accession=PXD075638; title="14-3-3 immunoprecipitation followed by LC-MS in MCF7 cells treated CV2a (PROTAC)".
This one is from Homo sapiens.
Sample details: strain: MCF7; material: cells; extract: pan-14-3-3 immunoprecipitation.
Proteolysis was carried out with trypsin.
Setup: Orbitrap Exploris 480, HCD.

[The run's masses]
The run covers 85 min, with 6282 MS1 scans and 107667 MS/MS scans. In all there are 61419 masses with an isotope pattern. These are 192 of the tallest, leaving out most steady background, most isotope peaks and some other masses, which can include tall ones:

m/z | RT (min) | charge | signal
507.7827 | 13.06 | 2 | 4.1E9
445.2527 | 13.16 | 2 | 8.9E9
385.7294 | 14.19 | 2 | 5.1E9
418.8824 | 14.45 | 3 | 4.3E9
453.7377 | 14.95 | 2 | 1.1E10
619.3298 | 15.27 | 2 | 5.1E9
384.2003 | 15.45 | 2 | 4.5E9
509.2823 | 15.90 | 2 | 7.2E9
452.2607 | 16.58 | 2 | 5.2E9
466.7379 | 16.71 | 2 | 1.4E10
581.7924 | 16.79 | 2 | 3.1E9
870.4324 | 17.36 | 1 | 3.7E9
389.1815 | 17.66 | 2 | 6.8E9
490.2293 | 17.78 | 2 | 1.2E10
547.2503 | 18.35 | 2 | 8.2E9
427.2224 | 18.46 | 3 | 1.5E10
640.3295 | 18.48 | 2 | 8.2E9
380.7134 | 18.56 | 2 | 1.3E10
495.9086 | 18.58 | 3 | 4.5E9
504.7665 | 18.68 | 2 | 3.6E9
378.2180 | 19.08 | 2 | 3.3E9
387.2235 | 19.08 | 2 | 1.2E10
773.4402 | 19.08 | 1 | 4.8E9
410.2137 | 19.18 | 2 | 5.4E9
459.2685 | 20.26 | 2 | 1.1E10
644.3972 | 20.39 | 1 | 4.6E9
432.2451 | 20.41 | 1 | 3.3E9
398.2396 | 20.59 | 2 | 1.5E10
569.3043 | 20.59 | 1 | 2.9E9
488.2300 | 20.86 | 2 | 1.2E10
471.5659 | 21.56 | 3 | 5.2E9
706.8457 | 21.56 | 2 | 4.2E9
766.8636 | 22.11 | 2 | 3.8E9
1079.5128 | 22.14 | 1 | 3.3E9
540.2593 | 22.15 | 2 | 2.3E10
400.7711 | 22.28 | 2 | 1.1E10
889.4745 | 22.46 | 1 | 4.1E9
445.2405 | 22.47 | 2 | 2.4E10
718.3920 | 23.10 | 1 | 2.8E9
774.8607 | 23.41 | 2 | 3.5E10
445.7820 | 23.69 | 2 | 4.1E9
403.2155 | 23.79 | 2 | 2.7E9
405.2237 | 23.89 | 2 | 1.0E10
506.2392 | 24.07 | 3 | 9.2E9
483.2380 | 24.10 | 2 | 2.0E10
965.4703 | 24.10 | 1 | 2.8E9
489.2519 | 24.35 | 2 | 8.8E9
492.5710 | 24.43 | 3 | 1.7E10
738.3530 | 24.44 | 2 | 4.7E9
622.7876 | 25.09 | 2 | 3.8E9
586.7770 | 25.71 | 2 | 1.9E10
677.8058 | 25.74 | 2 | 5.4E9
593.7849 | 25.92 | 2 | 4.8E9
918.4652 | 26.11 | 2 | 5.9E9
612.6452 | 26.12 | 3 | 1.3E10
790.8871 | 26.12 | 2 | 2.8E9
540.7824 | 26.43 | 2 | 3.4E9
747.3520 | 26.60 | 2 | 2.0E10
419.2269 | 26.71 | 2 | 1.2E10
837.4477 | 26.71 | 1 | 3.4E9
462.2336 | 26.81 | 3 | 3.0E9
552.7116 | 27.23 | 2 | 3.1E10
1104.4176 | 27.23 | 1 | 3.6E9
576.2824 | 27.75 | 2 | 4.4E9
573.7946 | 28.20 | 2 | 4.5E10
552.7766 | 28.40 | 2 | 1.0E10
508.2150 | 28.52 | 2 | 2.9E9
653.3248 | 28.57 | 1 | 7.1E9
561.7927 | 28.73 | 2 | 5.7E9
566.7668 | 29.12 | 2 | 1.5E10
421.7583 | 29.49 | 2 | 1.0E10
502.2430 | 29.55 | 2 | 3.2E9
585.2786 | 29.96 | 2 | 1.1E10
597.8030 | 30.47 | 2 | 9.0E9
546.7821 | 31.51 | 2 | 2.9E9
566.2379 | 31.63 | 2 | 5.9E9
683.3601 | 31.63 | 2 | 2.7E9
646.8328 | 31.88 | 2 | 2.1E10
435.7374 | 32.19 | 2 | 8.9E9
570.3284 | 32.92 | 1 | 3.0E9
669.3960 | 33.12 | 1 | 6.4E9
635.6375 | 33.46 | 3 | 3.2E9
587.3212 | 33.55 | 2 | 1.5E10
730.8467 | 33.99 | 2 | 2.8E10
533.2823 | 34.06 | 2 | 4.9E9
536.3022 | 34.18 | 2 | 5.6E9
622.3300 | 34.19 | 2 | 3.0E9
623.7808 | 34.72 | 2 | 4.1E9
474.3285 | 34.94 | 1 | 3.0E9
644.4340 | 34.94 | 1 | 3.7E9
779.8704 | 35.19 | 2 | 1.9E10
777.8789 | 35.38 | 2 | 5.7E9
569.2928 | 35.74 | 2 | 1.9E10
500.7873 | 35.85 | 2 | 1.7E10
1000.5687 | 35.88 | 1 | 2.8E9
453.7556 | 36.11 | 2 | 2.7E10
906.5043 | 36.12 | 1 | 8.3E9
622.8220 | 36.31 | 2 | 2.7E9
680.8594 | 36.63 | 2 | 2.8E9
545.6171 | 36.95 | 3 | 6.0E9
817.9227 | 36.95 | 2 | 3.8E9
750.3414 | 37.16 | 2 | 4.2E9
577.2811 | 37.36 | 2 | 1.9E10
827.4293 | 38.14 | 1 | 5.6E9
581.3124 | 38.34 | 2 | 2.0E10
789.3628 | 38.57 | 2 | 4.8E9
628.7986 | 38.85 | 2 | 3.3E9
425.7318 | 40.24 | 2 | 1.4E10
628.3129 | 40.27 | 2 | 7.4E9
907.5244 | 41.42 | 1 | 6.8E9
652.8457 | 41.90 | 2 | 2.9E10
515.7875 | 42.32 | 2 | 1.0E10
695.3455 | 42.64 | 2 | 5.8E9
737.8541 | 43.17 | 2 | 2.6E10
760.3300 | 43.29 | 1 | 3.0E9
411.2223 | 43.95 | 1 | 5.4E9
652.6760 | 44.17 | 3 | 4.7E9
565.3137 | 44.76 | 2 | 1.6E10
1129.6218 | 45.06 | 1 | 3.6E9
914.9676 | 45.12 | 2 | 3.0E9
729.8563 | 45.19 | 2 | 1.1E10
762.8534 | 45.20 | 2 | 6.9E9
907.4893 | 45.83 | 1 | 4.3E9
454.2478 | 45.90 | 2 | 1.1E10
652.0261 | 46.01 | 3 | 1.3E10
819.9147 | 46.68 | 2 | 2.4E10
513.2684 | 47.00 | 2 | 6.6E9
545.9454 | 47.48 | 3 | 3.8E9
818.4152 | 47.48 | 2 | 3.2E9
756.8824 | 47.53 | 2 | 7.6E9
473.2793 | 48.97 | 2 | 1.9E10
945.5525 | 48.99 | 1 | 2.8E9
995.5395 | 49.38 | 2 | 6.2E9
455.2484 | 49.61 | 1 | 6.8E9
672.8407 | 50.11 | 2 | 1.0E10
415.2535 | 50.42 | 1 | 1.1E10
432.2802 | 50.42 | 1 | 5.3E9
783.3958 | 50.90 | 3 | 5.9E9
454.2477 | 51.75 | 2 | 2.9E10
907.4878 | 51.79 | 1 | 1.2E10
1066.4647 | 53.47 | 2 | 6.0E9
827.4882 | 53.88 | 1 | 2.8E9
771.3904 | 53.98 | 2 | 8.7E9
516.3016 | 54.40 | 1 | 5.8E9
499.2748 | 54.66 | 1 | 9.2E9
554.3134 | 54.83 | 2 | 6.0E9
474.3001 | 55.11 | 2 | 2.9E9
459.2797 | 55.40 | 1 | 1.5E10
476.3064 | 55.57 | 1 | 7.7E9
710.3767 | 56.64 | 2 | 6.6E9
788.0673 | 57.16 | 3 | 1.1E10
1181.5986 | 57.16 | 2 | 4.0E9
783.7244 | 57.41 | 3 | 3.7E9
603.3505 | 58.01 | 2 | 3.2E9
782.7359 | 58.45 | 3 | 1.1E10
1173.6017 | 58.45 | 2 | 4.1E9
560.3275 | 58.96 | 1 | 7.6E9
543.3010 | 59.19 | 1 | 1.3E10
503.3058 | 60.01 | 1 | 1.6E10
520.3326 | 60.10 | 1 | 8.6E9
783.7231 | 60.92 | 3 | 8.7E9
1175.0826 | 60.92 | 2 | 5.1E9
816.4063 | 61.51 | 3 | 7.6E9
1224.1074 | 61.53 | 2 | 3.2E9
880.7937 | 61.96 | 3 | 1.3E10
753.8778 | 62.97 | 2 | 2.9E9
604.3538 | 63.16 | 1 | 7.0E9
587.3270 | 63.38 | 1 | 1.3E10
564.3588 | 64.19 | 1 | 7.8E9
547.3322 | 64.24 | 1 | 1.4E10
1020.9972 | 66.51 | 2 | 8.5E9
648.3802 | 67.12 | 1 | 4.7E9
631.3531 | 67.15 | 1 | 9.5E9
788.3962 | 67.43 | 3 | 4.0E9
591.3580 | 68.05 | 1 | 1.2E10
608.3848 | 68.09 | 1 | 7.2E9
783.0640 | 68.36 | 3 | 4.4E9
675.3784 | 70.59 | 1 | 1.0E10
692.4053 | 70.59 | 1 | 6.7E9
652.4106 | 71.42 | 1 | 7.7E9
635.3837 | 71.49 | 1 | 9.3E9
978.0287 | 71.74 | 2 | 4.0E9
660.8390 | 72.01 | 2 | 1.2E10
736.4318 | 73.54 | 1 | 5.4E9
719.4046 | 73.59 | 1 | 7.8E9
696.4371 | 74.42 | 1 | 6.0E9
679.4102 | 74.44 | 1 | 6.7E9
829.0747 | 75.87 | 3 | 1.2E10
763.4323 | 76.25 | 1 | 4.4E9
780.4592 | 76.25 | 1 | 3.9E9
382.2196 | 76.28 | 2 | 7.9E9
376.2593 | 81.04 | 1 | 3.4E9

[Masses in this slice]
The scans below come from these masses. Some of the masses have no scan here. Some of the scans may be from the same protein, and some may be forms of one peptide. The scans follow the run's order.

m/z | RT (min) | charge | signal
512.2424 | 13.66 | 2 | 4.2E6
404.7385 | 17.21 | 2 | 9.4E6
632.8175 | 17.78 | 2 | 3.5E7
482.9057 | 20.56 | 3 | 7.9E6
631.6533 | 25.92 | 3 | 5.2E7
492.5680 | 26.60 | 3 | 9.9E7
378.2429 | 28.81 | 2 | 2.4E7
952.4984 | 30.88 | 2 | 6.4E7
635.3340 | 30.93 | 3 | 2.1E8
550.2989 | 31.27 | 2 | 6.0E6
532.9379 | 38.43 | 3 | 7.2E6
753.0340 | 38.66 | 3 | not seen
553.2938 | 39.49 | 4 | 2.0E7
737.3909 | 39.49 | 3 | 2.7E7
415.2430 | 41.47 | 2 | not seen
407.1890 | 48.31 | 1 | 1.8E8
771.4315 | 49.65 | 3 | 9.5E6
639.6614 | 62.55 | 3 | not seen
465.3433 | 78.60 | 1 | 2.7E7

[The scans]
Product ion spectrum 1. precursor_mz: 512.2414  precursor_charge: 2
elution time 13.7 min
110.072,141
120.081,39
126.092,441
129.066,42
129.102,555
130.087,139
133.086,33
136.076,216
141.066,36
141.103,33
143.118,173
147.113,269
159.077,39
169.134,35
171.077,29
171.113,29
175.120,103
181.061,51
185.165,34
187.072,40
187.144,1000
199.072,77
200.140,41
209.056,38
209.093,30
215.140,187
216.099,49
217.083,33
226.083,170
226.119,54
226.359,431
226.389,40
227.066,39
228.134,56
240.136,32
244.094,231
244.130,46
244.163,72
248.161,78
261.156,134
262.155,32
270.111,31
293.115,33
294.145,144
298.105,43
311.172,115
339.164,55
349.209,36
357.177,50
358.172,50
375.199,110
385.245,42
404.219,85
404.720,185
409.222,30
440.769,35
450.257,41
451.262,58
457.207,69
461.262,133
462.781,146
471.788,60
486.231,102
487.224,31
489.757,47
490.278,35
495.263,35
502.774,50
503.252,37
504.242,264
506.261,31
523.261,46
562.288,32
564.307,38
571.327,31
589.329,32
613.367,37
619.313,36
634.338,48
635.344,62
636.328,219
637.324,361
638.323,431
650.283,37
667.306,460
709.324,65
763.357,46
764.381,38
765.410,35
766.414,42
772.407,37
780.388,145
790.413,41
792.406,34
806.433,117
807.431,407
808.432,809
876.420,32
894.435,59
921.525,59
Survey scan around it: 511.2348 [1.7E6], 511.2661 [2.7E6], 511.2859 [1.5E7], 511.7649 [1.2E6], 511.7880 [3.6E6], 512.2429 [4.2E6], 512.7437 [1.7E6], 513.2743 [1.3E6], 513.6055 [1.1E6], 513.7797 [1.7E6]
Shortlist:
- ENIYENNK, confident, 99%
Protein: MICAL-like protein 2 (MICALL2, Q8IY33)
Peak annotations:
  129.102 y1-H2O
  130.087 y1-NH3
  136.076 immonium Y
  147.113 y1
  216.099 a2
  226.083 b2-H2O
  227.066 b2-NH3
  244.094 b2
  244.130 y2-NH3
  261.156 y2
  339.164 b3-H2O
  357.177 b3
  358.172 y3-NH3
  375.199 y3
  486.231 y4-H2O
  504.242 y4
  650.283 y5-NH3
  667.306 y5
  763.357 y6-NH3
  780.388 y6
  876.420 y7-H2O
  894.435 y7

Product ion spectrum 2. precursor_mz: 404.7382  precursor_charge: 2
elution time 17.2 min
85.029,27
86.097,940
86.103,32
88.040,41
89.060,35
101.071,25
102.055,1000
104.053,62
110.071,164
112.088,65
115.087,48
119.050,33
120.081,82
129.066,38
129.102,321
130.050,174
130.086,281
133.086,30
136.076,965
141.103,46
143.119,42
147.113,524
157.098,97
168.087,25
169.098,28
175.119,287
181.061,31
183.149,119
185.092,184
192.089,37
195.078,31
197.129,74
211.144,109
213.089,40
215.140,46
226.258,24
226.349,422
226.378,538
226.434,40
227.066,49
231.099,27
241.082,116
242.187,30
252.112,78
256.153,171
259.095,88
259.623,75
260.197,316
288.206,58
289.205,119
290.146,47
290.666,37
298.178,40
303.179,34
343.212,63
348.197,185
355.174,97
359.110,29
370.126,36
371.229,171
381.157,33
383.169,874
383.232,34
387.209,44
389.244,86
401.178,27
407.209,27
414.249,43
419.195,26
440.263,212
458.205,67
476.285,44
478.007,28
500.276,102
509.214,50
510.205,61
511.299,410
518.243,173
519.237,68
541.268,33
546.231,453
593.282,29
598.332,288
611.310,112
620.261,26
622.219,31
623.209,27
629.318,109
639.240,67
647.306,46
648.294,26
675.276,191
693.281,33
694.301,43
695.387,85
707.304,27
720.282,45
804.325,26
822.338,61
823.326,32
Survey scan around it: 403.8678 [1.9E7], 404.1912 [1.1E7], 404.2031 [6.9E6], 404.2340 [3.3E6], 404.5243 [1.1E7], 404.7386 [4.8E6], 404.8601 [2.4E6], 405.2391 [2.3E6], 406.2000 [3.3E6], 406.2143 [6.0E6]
Shortlist:
- LPSPAPAR, confident, 98%
Protein: MICAL-like protein 2 (MICALL2, Q8IY33)
Peak annotations:
  86.097 immonium L/I
  112.088 immonium R-NH3
  175.119 y1
  183.149 a2
  211.144 b2
  256.153 y5^2+
  290.666 y6-H2O^2+
  298.178 b3
  343.212 y3
  348.197 y7^2+
  414.249 y4
  511.299 y5
  598.332 y6
  695.387 y7

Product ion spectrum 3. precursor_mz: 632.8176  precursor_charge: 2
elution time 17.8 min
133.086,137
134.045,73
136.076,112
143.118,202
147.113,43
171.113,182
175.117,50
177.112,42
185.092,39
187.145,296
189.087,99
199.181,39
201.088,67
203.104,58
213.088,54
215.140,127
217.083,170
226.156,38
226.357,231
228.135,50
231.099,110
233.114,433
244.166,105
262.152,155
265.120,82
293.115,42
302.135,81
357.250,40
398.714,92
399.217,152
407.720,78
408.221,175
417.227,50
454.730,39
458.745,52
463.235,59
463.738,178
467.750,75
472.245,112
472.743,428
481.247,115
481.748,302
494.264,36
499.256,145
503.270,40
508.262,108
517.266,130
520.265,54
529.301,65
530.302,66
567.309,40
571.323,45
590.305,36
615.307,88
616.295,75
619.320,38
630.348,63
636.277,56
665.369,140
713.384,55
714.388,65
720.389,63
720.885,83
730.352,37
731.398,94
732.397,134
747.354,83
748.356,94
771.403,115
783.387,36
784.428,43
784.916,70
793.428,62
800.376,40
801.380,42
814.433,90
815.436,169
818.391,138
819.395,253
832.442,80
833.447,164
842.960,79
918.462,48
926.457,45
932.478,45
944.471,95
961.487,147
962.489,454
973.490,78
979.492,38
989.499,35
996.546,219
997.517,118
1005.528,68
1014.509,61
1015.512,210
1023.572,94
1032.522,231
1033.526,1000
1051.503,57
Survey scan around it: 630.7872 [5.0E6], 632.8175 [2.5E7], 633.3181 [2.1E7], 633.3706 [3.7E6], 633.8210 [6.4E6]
Shortlist:
- TLKGETTTEAVD, confident, 99%
Protein: Immunoglobulin G-binding protein G (spg, P06654, Streptococcus sp.), a common contaminant
Peak annotations:
  134.045 y1
  187.145 a2
  215.140 b2
  233.114 y2
  302.135 int. TEA
  407.720 b8-H2O^2+
  472.245 b9-H2O^2+
  481.247 b9^2+
  529.301 b5
  630.348 b6
  713.384 b7-H2O
  731.398 b7
  814.433 b8-H2O
  832.442 b8
  961.487 b9
  1014.509 b10-H2O
  1032.522 b10

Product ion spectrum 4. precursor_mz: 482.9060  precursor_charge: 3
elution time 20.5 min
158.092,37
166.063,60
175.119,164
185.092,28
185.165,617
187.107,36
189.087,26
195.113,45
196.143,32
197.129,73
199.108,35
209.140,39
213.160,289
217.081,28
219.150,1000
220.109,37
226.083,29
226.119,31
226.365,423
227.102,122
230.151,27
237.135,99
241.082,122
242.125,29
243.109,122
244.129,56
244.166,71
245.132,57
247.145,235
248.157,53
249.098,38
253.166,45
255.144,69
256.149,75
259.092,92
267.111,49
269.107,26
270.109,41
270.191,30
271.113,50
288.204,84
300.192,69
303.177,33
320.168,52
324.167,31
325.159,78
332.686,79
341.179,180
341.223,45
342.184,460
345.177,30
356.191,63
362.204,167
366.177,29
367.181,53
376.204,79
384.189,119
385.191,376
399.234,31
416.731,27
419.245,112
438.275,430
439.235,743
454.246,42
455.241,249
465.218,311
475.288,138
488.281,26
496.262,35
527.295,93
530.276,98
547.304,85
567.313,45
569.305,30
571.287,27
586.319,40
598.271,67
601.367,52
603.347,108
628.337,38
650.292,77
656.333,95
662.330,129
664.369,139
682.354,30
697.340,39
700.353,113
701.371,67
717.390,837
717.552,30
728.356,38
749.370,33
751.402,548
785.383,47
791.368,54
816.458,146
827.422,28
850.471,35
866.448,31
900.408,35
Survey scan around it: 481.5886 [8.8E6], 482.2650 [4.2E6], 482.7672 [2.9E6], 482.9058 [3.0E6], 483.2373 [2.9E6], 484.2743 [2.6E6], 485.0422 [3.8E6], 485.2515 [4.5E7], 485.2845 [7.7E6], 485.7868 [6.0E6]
Shortlist:
- LREQEEDQMLR, probable, 90%
Protein: MICAL-like protein 2 (MICALL2, Q8IY33)
Peak annotations:
  158.092 y1-NH3
  175.119 y1
  253.166 b2-NH3
  255.144 b4-H2O^2+
  270.191 b2
  288.204 y2
  384.189 b6-H2O^2+
  399.234 b3
  419.245 y3
  527.295 b4
  530.276 y4-NH3
  547.304 y4
  656.333 b5
  662.330 y5
  785.383 b6
  791.368 y6
  900.408 b7
Probably mixed in: LVSPEPPPK (2+, m/z 482.28): b2 213.160, y2 244.166, b3 300.192, y4 438.275, y5 567.313, y6 664.369, y7 751.402, y8 850.471

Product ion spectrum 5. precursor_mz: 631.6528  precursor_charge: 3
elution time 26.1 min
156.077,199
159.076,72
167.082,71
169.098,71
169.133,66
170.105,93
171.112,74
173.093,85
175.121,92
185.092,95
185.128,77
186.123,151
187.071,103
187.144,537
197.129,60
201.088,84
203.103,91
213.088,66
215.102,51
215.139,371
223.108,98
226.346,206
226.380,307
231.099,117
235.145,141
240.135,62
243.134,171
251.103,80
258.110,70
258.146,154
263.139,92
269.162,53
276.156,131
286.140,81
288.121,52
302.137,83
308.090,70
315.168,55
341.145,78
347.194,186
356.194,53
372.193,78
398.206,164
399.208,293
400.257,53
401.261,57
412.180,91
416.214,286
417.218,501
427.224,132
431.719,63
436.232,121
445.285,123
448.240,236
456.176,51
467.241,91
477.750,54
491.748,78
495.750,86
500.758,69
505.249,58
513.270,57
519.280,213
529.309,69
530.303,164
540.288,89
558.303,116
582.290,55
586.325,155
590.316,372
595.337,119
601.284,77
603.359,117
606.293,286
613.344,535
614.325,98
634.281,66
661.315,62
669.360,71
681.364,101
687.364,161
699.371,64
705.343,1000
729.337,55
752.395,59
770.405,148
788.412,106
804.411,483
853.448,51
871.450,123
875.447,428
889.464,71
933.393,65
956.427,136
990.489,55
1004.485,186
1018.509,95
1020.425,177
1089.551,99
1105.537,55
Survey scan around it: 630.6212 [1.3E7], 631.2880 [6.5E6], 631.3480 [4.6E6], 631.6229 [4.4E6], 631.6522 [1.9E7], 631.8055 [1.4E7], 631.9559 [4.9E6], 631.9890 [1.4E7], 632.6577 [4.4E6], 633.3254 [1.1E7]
Shortlist:
- TLK(+57.02)GETTTEAVDAATAEK, possible, 50%
- TLKGE(+57.02)TTTEAVDAATAEK, unlikely, 25%
Localization is not certain.
Protein: Immunoglobulin G-binding protein G (spg, P06654, Streptococcus sp.), a common contaminant, if the peptide is right
Peak annotations, assuming the first:
  159.076 int. GE-CO
  171.112 int. AV
  173.093 int. AT
  185.092 int. TT-H2O
  187.071 int. GE
  187.144 a2
  197.129 b2-H2O
  201.088 int. EA
  203.103 int. TT
  213.088 int. ET-H2O
  215.102 int. VD
  215.139 b2
  231.099 int. ET
  258.110 int. DAA
  258.146 y2-H2O
  276.156 y2
  286.140 int. AVD
  288.121 int. GET
  302.137 int. TEA
  315.168 int. AATA
  347.194 y3
  400.257 b3
  436.232 b8-H2O^2+
  448.240 y4
  500.758 b9-H2O^2+
  519.280 y5
  586.325 b5
  590.316 y6
  669.360 b6-H2O
  687.364 b6
  705.343 y7
  770.405 b7-H2O
  788.412 b7
  804.411 y8
  871.450 b8-H2O
  875.447 y9
  889.464 b8
  1004.485 y10
  1018.509 b9
  1089.551 b10
  1105.537 y11

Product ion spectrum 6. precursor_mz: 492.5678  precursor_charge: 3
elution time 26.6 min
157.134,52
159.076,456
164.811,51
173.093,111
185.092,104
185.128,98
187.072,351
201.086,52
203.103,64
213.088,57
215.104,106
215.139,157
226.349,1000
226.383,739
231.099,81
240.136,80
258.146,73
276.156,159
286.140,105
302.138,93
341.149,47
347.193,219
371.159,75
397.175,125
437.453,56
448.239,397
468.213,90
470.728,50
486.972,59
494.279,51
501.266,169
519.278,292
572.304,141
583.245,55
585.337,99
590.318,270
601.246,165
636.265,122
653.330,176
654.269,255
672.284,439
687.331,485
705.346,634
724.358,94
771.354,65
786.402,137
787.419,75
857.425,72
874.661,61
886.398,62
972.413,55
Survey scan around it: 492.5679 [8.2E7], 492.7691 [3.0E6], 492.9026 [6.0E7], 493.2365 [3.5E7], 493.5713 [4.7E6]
Shortlist:
- GETTT(-18.01)EAVDAATAEK, unlikely, 25%
- GET(-18.01)TTEAVDAATAEK, unlikely, 20%
- GETT(-18.01)TEAVDAATAEK, unlikely, 20%
- GETTTE(-18.01)AVDAATAEK, unlikely, 15%
Localization is not certain.
Protein: Immunoglobulin G-binding protein G (spg, P06654, Streptococcus sp.), a common contaminant
Peak annotations, assuming the first:
  159.076 a2
  173.093 int. AT
  185.092 int. TT(-18.01)
  187.072 b2
  201.086 int. EA
  203.103 int. TT
  213.088 int. T(-18.01)E
  215.104 int. VD
  231.099 int. ET
  258.146 y2-H2O
  276.156 y2
  286.140 int. TTT(-18.01)
  302.138 int. TAE
  347.193 y3
  371.159 b4-H2O
  448.239 y4
  501.266 y5-H2O
  519.278 y5
  572.304 y6-H2O
  590.318 y6
  601.246 b6
  654.269 b7-H2O
  672.284 b7
  687.331 y7-H2O
  705.346 y7
  771.354 b8
  786.402 y8-H2O

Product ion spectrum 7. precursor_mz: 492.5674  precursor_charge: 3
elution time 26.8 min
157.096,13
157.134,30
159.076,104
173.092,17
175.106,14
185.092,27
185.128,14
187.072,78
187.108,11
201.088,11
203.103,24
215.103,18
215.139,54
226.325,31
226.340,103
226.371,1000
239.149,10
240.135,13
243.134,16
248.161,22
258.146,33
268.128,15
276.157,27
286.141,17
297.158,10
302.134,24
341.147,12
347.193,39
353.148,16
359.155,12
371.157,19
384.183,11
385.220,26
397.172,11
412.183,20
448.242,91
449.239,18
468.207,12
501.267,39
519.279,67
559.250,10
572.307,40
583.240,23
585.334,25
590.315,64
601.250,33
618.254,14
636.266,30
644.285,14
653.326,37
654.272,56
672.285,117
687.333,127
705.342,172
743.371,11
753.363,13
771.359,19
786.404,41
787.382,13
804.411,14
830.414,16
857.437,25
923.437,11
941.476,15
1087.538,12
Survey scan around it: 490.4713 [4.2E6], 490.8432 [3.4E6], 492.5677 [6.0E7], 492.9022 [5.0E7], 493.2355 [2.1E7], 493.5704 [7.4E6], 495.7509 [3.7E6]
Shortlist:
- GET(-18.01)TTEAVDAATAEK, unlikely, 35%
- GETT(-18.01)TEAVDAATAEK, unlikely, 35%
- GETTT(-18.01)EAVDAATAEK, unlikely, 10%
- GETTTE(-18.01)AVDAATAEK, unlikely, 5%
Localization is not certain.
Protein: Immunoglobulin G-binding protein G (spg, P06654, Streptococcus sp.), a common contaminant
Peak annotations, assuming the first:
  157.096 int. T(-18.01)T-CO
  159.076 a2
  173.092 int. AT
  185.092 int. T(-18.01)T
  187.072 b2
  187.108 int. VD-CO
  201.088 int. EA
  203.103 int. TT
  215.103 int. VD
  258.146 y2-H2O
  268.128 int. T(-18.01)TT-H2O
  276.157 y2
  286.141 int. T(-18.01)TT
  302.134 int. TEA
  347.193 y3
  353.148 b4-H2O
  359.155 int. DAAT
  371.157 b4
  448.242 y4
  501.267 y5-H2O
  519.279 y5
  572.307 y6-H2O
  583.240 b6-H2O
  590.315 y6
  601.250 b6
  654.272 b7-H2O
  672.285 b7
  687.333 y7-H2O
  705.342 y7
  771.359 b8
  786.404 y8-H2O
  787.382 y8-NH3
  804.411 y8
  857.437 y9-H2O
  1087.538 y11-H2O

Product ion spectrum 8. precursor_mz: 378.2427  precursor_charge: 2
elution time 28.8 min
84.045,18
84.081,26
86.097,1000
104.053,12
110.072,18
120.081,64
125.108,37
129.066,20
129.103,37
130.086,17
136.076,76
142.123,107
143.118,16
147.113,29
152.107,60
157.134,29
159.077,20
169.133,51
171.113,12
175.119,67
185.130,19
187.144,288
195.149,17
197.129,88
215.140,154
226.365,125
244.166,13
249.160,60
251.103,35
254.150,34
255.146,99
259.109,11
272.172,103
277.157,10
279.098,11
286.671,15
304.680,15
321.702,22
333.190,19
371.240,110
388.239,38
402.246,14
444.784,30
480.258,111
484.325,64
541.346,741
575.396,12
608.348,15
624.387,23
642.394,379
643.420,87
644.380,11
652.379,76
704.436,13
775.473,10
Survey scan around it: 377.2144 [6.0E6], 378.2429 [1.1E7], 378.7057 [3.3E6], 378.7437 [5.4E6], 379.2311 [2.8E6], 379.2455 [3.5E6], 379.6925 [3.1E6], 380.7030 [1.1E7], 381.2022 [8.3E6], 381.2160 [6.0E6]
Shortlist:
- LTGLVPR, confident, 99%
Protein: MICAL-like protein 2 (MICALL2, Q8IY33)
Peak annotations:
  86.097 immonium L/I
  143.118 int. GL-CO
  159.077 int. TG
  171.113 int. GL
  175.119 y1
  187.144 a2
  197.129 b2-H2O
  215.140 b2
  244.166 a3
  254.150 b3-H2O
  255.146 y2-NH3
  272.172 y2
  321.702 y6^2+
  371.240 y3
  484.325 y4
  541.346 y5
  624.387 y6-H2O
  642.394 y6

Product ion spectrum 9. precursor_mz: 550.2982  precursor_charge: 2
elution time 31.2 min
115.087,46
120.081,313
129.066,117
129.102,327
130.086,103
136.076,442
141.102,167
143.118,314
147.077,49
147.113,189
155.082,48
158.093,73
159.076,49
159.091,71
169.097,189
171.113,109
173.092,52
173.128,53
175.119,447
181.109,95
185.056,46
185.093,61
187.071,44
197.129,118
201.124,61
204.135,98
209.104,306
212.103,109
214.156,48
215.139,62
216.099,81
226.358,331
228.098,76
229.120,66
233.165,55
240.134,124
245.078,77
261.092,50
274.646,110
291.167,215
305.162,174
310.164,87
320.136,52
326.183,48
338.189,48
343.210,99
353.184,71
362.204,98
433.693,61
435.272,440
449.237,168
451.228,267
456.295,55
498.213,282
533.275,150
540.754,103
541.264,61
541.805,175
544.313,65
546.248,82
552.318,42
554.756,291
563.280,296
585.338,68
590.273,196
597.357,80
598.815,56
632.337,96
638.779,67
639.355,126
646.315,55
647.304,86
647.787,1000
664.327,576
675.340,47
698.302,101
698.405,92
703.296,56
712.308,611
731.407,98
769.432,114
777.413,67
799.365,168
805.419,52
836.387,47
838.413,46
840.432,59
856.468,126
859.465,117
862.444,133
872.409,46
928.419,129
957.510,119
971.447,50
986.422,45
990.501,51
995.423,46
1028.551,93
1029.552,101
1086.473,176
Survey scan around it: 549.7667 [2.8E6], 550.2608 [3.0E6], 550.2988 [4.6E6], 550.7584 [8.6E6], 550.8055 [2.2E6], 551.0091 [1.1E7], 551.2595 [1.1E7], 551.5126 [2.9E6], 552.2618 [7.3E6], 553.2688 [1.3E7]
Shortlist:
- AATSATSVHVR, probable, 90%
Protein: MICAL-like protein 2 (MICALL2, Q8IY33)
Peak annotations:
  115.087 a2
  158.093 y1-NH3
  175.119 y1
  590.273 b7
  597.357 y5
  698.405 y6
  769.432 y7
  856.468 y8
  957.510 y9
  1028.551 y10
  1029.552 y10 iso1

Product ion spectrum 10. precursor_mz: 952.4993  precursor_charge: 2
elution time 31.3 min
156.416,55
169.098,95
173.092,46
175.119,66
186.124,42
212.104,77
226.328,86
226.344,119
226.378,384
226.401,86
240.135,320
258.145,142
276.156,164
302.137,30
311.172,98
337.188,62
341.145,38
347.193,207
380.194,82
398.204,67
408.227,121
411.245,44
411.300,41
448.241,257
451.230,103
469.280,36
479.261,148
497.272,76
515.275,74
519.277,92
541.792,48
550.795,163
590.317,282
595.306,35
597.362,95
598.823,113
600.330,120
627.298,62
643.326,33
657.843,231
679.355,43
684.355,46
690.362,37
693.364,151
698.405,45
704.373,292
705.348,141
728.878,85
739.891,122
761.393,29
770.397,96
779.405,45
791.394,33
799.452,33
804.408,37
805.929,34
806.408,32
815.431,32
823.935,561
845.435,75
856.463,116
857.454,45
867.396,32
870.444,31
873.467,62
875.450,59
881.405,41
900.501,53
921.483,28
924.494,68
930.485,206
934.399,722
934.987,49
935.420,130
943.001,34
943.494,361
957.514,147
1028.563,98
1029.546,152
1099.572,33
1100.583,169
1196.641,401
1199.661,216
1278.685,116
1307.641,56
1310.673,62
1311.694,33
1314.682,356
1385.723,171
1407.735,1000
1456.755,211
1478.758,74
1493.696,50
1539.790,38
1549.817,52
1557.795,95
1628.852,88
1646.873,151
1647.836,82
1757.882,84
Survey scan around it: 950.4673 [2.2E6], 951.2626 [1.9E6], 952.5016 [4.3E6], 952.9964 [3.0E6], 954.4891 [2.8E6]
Relative to scan 9, this peptide measures about 804.40 Da heavier. Shared peaks include that scan's y1, y6, y8, y9 and y10.
Shortlist:
- ASVPAAPNPAATSATSVHVR, confident, 99%
Protein: MICAL-like protein 2 (MICALL2, Q8IY33)
Peak annotations:
  169.098 int. PA
  173.092 int. AT
  175.119 y1
  212.104 int. PN
  240.135 b3-H2O
  258.145 b3
  337.188 b4-H2O
  380.194 int. APNP
  408.227 b5-H2O
  411.245 y3
  451.230 int. PAAPN
  469.280 a6
  479.261 b6-H2O
  497.272 b6
  541.792 y11-NH3^2+
  590.317 y12-NH3^2+
  598.823 y12^2+
  690.362 b8-H2O
  698.405 y6
  704.373 y14^2+
  739.891 y15^2+
  815.431 y17-NH3^2+
  823.935 y17^2+
  856.463 y8
  873.467 y18^2+
  943.494 parent-H2O^2+
  957.514 y9
  1028.563 y10
  1099.572 y11
  1196.641 y12
  1307.641 b15
  1310.673 y13
  1407.735 y14
  1478.758 y15
  1549.817 y16
  1628.852 y17-H2O
  1646.873 y17

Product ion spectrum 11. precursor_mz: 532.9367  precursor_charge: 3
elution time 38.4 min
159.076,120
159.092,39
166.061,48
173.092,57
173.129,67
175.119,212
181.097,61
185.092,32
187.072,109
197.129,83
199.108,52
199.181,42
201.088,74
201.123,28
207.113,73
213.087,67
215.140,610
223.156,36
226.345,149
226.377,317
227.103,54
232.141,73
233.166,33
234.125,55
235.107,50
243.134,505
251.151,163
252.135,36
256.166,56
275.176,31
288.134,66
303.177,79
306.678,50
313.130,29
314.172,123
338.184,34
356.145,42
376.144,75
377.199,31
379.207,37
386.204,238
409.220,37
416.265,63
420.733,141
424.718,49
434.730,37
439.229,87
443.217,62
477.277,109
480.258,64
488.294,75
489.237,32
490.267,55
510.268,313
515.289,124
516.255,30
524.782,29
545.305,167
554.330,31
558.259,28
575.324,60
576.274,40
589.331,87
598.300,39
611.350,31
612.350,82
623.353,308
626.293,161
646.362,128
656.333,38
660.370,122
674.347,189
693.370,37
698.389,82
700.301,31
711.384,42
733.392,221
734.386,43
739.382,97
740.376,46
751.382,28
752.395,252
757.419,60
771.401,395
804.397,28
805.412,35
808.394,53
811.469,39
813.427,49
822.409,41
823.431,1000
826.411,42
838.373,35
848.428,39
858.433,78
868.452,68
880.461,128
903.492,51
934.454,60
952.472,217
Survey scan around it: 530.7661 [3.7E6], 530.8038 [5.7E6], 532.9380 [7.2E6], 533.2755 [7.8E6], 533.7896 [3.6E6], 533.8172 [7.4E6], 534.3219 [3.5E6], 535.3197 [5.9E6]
Shortlist:
- LHPDYLSPEEIQR, probable, 90%
Protein: MICAL-like protein 2 (MICALL2, Q8IY33)
Peak annotations:
  175.119 y1
  223.156 a2
  251.151 b2
  303.177 y2
  377.199 y6-H2O^2+
  386.204 y6^2+
  416.265 y3
  545.305 y4
  598.300 a5
  626.293 b5
  656.333 y5-H2O
  674.347 y5
  711.384 a6
  739.382 b6
  771.401 y6
  808.394 b7-H2O
  826.411 b7
  858.433 y7
Probably mixed in: LEAEIATYR (2+, m/z 533.28): b2 243.134, b3 314.172, y2 338.184, y3 439.229, b4 443.217, y4 510.268, y5 623.353, y6 752.395, y7 823.431, y8 952.472

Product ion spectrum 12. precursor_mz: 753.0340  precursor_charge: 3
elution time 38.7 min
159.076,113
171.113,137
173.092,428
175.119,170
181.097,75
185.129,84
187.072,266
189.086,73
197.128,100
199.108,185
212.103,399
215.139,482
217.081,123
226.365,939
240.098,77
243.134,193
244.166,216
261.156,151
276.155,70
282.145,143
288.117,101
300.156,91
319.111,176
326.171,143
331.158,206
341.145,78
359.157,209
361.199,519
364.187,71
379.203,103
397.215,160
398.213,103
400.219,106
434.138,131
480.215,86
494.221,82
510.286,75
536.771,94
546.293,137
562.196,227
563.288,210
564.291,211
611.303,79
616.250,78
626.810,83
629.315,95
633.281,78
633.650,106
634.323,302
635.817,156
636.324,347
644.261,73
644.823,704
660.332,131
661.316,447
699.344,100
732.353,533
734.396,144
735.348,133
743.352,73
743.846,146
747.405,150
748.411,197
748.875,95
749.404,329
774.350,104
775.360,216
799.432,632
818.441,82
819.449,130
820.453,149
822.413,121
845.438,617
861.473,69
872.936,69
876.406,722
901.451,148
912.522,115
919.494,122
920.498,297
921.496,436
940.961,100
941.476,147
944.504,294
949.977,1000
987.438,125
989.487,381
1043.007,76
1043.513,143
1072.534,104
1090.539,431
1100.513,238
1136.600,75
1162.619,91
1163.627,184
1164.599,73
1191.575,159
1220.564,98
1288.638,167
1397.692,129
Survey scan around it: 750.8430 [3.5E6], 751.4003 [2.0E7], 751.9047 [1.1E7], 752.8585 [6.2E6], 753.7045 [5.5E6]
Shortlist:
- ATGEPGTFVC(+57.02)TSHLPAAASASPK, confident, 99%
Protein: MICAL-like protein 2 (MICALL2, Q8IY33)
Peak annotations:
  173.092 b2
  212.103 b3-H2O
  244.166 y2
  288.117 int. TGE
  341.145 b4-H2O
  359.157 b4
  400.219 y9^2+
  699.344 y14^2+
  748.875 y15^2+
  799.432 y9
  822.413 y16^2+
  872.936 y17^2+
  901.451 y18^2+
  912.522 y10
  940.961 y19-H2O^2+
  949.977 y19^2+
  1043.007 y21^2+
  1043.513 y21^2+ iso1
  1136.600 y12
  1397.692 y14

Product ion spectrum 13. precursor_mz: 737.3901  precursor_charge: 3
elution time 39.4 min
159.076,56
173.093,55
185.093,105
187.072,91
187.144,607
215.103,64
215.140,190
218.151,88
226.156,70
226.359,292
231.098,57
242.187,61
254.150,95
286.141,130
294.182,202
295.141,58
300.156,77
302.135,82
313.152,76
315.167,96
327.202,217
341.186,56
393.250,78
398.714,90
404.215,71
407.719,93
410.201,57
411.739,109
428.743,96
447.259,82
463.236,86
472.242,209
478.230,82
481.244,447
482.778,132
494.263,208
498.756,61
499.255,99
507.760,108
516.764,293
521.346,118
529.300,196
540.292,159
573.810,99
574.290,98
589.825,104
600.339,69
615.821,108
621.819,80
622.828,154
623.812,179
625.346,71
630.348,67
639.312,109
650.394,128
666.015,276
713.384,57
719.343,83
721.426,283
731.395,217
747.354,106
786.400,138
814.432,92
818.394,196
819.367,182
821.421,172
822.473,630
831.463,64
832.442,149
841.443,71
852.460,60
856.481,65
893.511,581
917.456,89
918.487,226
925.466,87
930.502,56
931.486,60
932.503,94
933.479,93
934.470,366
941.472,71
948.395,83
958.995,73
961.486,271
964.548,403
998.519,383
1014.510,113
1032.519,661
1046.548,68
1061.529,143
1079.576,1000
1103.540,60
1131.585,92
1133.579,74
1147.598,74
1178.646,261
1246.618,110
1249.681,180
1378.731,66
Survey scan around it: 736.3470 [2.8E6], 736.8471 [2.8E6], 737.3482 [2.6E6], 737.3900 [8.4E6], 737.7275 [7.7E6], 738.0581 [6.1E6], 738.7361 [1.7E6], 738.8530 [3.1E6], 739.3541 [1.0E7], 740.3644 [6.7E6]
Relative to scan 3, this peptide measures about 945.53 Da heavier. Shared peaks include scan 3's b2, b5, b6, b7, b8, b9, b9^2+ and b10. Moved by the same mass: that scan's y1 to 1079.576 (y10 here), y2 to 1178.646 (y11 here).
Shortlist:
- TLKGETTTEAVDAATAEKVFK, confident, 99%
Protein: Immunoglobulin G-binding protein G (spg, P06654, Streptococcus sp.), a common contaminant
Peak annotations:
  159.076 int. GE-CO
  173.093 int. AT
  187.072 int. GE
  187.144 a2
  215.103 int. VD
  215.140 b2
  231.098 int. ET
  242.187 int. LK
  286.141 int. AVD
  294.182 y2
  300.156 int. EAV
  302.135 int. TEA
  315.167 int. KGE
  393.250 y3
  407.719 b8-H2O^2+
  411.739 y7^2+
  447.259 y8^2+
  472.242 b9-H2O^2+
  481.244 b9^2+
  482.778 y9^2+
  507.760 b10-H2O^2+
  516.764 b10^2+
  521.346 y4
  529.300 b5
  540.292 y10^2+
  589.825 y11^2+
  623.812 b12^2+
  625.346 y12^2+
  630.348 b6
  650.394 y5
  666.015 y19^3+
  713.384 b7-H2O
  721.426 y6
  731.395 b7
  814.432 b8-H2O
  822.473 y7
  832.442 b8
  841.443 y16^2+
  893.511 y8
  925.466 y18-H2O^2+
  934.470 y18^2+
  958.995 b19^2+
  961.486 b9
  964.548 y9
  998.519 y19^2+
  1014.510 b10-H2O
  1032.519 b10
  1046.548 y20-NH3^2+
  1079.576 y10
  1131.585 b11
  1178.646 y11
  1246.618 b12
  1249.681 y12
  1378.731 y13

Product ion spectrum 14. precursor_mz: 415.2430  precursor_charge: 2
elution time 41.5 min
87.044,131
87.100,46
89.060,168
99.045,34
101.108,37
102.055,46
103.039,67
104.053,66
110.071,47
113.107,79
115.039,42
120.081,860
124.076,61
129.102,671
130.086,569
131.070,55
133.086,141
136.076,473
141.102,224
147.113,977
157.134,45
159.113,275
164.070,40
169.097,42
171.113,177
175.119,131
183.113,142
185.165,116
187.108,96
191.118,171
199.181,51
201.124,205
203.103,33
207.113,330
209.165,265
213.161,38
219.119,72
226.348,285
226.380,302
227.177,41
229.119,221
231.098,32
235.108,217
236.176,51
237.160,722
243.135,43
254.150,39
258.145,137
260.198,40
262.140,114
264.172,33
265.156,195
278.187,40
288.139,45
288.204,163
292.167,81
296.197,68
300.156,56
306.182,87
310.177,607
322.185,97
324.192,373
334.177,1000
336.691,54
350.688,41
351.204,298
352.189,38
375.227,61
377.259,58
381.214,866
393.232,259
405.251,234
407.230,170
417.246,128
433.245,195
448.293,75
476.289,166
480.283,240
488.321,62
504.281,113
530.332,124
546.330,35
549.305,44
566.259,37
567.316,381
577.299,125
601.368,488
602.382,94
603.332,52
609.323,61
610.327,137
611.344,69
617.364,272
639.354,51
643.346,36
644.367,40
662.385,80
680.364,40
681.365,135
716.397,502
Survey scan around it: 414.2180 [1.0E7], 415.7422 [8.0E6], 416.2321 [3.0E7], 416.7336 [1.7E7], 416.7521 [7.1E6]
Shortlist:
- LDALELR, probable, 90%
Protein: MICAL-like protein 2 (MICALL2, Q8IY33)
Peak annotations:
  102.055 immonium E
  175.119 y1
  201.124 a2
  229.119 b2
  288.204 y2
  300.156 b3
  417.246 y3
  530.332 y4
  601.368 y5
  716.397 y6

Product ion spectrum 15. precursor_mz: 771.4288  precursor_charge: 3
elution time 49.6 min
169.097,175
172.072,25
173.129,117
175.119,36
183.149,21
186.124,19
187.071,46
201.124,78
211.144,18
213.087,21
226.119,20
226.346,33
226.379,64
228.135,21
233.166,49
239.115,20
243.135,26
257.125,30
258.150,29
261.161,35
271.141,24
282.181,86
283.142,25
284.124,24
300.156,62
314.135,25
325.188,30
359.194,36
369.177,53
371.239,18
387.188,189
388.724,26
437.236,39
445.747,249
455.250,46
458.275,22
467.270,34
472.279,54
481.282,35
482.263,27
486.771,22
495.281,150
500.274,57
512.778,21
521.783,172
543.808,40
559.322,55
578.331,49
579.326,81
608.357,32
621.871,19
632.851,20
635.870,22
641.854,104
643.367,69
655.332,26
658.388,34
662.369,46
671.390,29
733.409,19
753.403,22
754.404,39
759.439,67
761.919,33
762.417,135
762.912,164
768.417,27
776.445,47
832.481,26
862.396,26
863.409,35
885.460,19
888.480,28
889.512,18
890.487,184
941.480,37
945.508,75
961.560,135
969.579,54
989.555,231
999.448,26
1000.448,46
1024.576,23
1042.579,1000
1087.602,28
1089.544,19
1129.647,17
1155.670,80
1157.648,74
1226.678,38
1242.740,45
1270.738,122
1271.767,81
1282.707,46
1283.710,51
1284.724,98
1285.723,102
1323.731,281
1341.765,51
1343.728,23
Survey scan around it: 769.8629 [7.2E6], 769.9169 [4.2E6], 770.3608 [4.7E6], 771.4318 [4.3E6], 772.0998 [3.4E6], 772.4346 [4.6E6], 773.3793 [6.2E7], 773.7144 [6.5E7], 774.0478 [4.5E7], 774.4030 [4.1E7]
Shortlist:
- PGRPLSPANVPALPGETVTSPVR, confident, 99%
Protein: MICAL-like protein 2 (MICALL2, Q8IY33)
Peak annotations:
  175.119 y1
  186.124 y3^2+
  261.161 b5^2+
  282.181 int. PAL
  283.142 int. PAN
  284.124 int. PGE
  371.239 y3
  387.188 int. GETV
  388.724 b8^2+
  437.236 b9-NH3^2+
  445.747 b9^2+
  458.275 y4
  486.771 b10-NH3^2+
  495.281 b10^2+
  512.778 y10-H2O^2+
  521.783 y10^2+
  543.808 b11^2+
  559.322 y5
  578.331 y11^2+
  579.326 b12^2+
  608.357 b6
  635.870 b13^2+
  658.388 y6
  662.369 y13^2+
  759.439 y7
  768.417 b16-H2O^2+
  776.445 b8
  888.480 y8
  890.487 b9
  945.508 y9
  961.560 a10
  989.555 b10
  1129.647 a12
  1157.648 b12
  1226.678 y12
  1242.740 a13
  1270.738 b13
  1323.731 y13

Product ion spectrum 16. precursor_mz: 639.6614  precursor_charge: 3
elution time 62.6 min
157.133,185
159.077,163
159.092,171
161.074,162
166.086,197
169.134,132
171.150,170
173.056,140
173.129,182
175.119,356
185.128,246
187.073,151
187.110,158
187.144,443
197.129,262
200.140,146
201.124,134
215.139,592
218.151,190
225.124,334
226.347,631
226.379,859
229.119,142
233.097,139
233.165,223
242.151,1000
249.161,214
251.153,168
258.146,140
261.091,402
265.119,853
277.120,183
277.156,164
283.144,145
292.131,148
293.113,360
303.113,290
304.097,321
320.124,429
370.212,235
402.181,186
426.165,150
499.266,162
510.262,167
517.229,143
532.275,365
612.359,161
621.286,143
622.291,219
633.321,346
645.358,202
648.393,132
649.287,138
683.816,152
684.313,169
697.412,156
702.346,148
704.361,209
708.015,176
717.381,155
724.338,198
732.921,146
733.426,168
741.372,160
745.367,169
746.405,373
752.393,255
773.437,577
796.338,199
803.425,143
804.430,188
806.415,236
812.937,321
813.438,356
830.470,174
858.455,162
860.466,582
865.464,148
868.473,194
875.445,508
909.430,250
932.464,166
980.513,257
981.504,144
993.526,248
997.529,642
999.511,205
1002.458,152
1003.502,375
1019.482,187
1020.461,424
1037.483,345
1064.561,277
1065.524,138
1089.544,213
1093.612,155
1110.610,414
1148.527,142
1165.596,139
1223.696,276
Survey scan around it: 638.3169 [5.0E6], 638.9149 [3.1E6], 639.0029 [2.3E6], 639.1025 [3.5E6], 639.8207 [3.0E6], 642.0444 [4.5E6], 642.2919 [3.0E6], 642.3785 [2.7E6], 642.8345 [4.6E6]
Shortlist:
- YEC(+57.02)AAVILHSPLMSGLR, confident, 99%
Protein: Alpha/beta hydrolase domain-containing protein 17C (ABHD17C, Q6PCB6)
Peak annotations:
  175.119 y1
  242.151 int. AAV
  258.146 int. SGL
  265.119 a2
  293.113 b2
  303.113 int. C(+57.02)AA
  402.181 int. C(+57.02)AAV
  499.266 y9^2+
  732.921 y14^2+
  733.426 y14^2+ iso1
  773.437 y7
  804.430 y15-NH3^2+
  812.937 y15^2+
  813.438 y15^2+ iso1
  860.466 y8
  997.529 y9
  1110.610 y10
  1223.696 y11

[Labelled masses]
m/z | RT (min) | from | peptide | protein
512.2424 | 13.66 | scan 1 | ENIYENNK | MICALL2
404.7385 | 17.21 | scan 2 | LPSPAPAR | MICALL2
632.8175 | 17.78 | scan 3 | TLKGETTTEAVD | spg of Streptococcus sp., a contaminant
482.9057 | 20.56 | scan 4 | LREQEEDQMLR | MICALL2
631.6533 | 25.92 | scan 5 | TLK(+57.02)GETTTEAVDAATAEK (only a guess) | spg of Streptococcus sp., a contaminant, if the peptide is right
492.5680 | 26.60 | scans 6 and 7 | GET(-18.01)TTEAVDAATAEK (site uncertain) | spg of Streptococcus sp., a contaminant
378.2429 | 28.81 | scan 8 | LTGLVPR | MICALL2
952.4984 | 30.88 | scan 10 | ASVPAAPNPAATSATSVHVR | MICALL2
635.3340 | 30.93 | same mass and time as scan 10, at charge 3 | ASVPAAPNPAATSATSVHVR | MICALL2
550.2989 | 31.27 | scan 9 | AATSATSVHVR | MICALL2
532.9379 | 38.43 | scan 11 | LHPDYLSPEEIQR | MICALL2
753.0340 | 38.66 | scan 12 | ATGEPGTFVC(+57.02)TSHLPAAASASPK | MICALL2
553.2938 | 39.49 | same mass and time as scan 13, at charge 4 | TLKGETTTEAVDAATAEKVFK | spg of Streptococcus sp., a contaminant
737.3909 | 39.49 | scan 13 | TLKGETTTEAVDAATAEKVFK | spg of Streptococcus sp., a contaminant
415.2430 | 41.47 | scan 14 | LDALELR | MICALL2
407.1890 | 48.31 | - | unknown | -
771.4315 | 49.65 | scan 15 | PGRPLSPANVPALPGETVTSPVR | MICALL2
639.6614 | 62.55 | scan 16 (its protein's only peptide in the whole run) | YEC(+57.02)AAVILHSPLMSGLR | ABHD17C (rests on one peptide)
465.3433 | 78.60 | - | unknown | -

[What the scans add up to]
- Scans 1, 2, 4, 8, 9, 10, 11, 12, 14 and 15: 10 peptides of MICAL-like protein 2 (MICALL2, Q8IY33). These scans cover residues 56-63, 141-148, 229-258, 298-317, 707-742, 751-757 and 863-873 of its 904 residues.
- Scans 3, 6, 7 and 13: 3 peptides of Immunoglobulin G-binding protein G (spg, P06654, Streptococcus sp.), a common contaminant. These scans cover residues 237-257 of its 448 residues. Scan 5 may belong here too.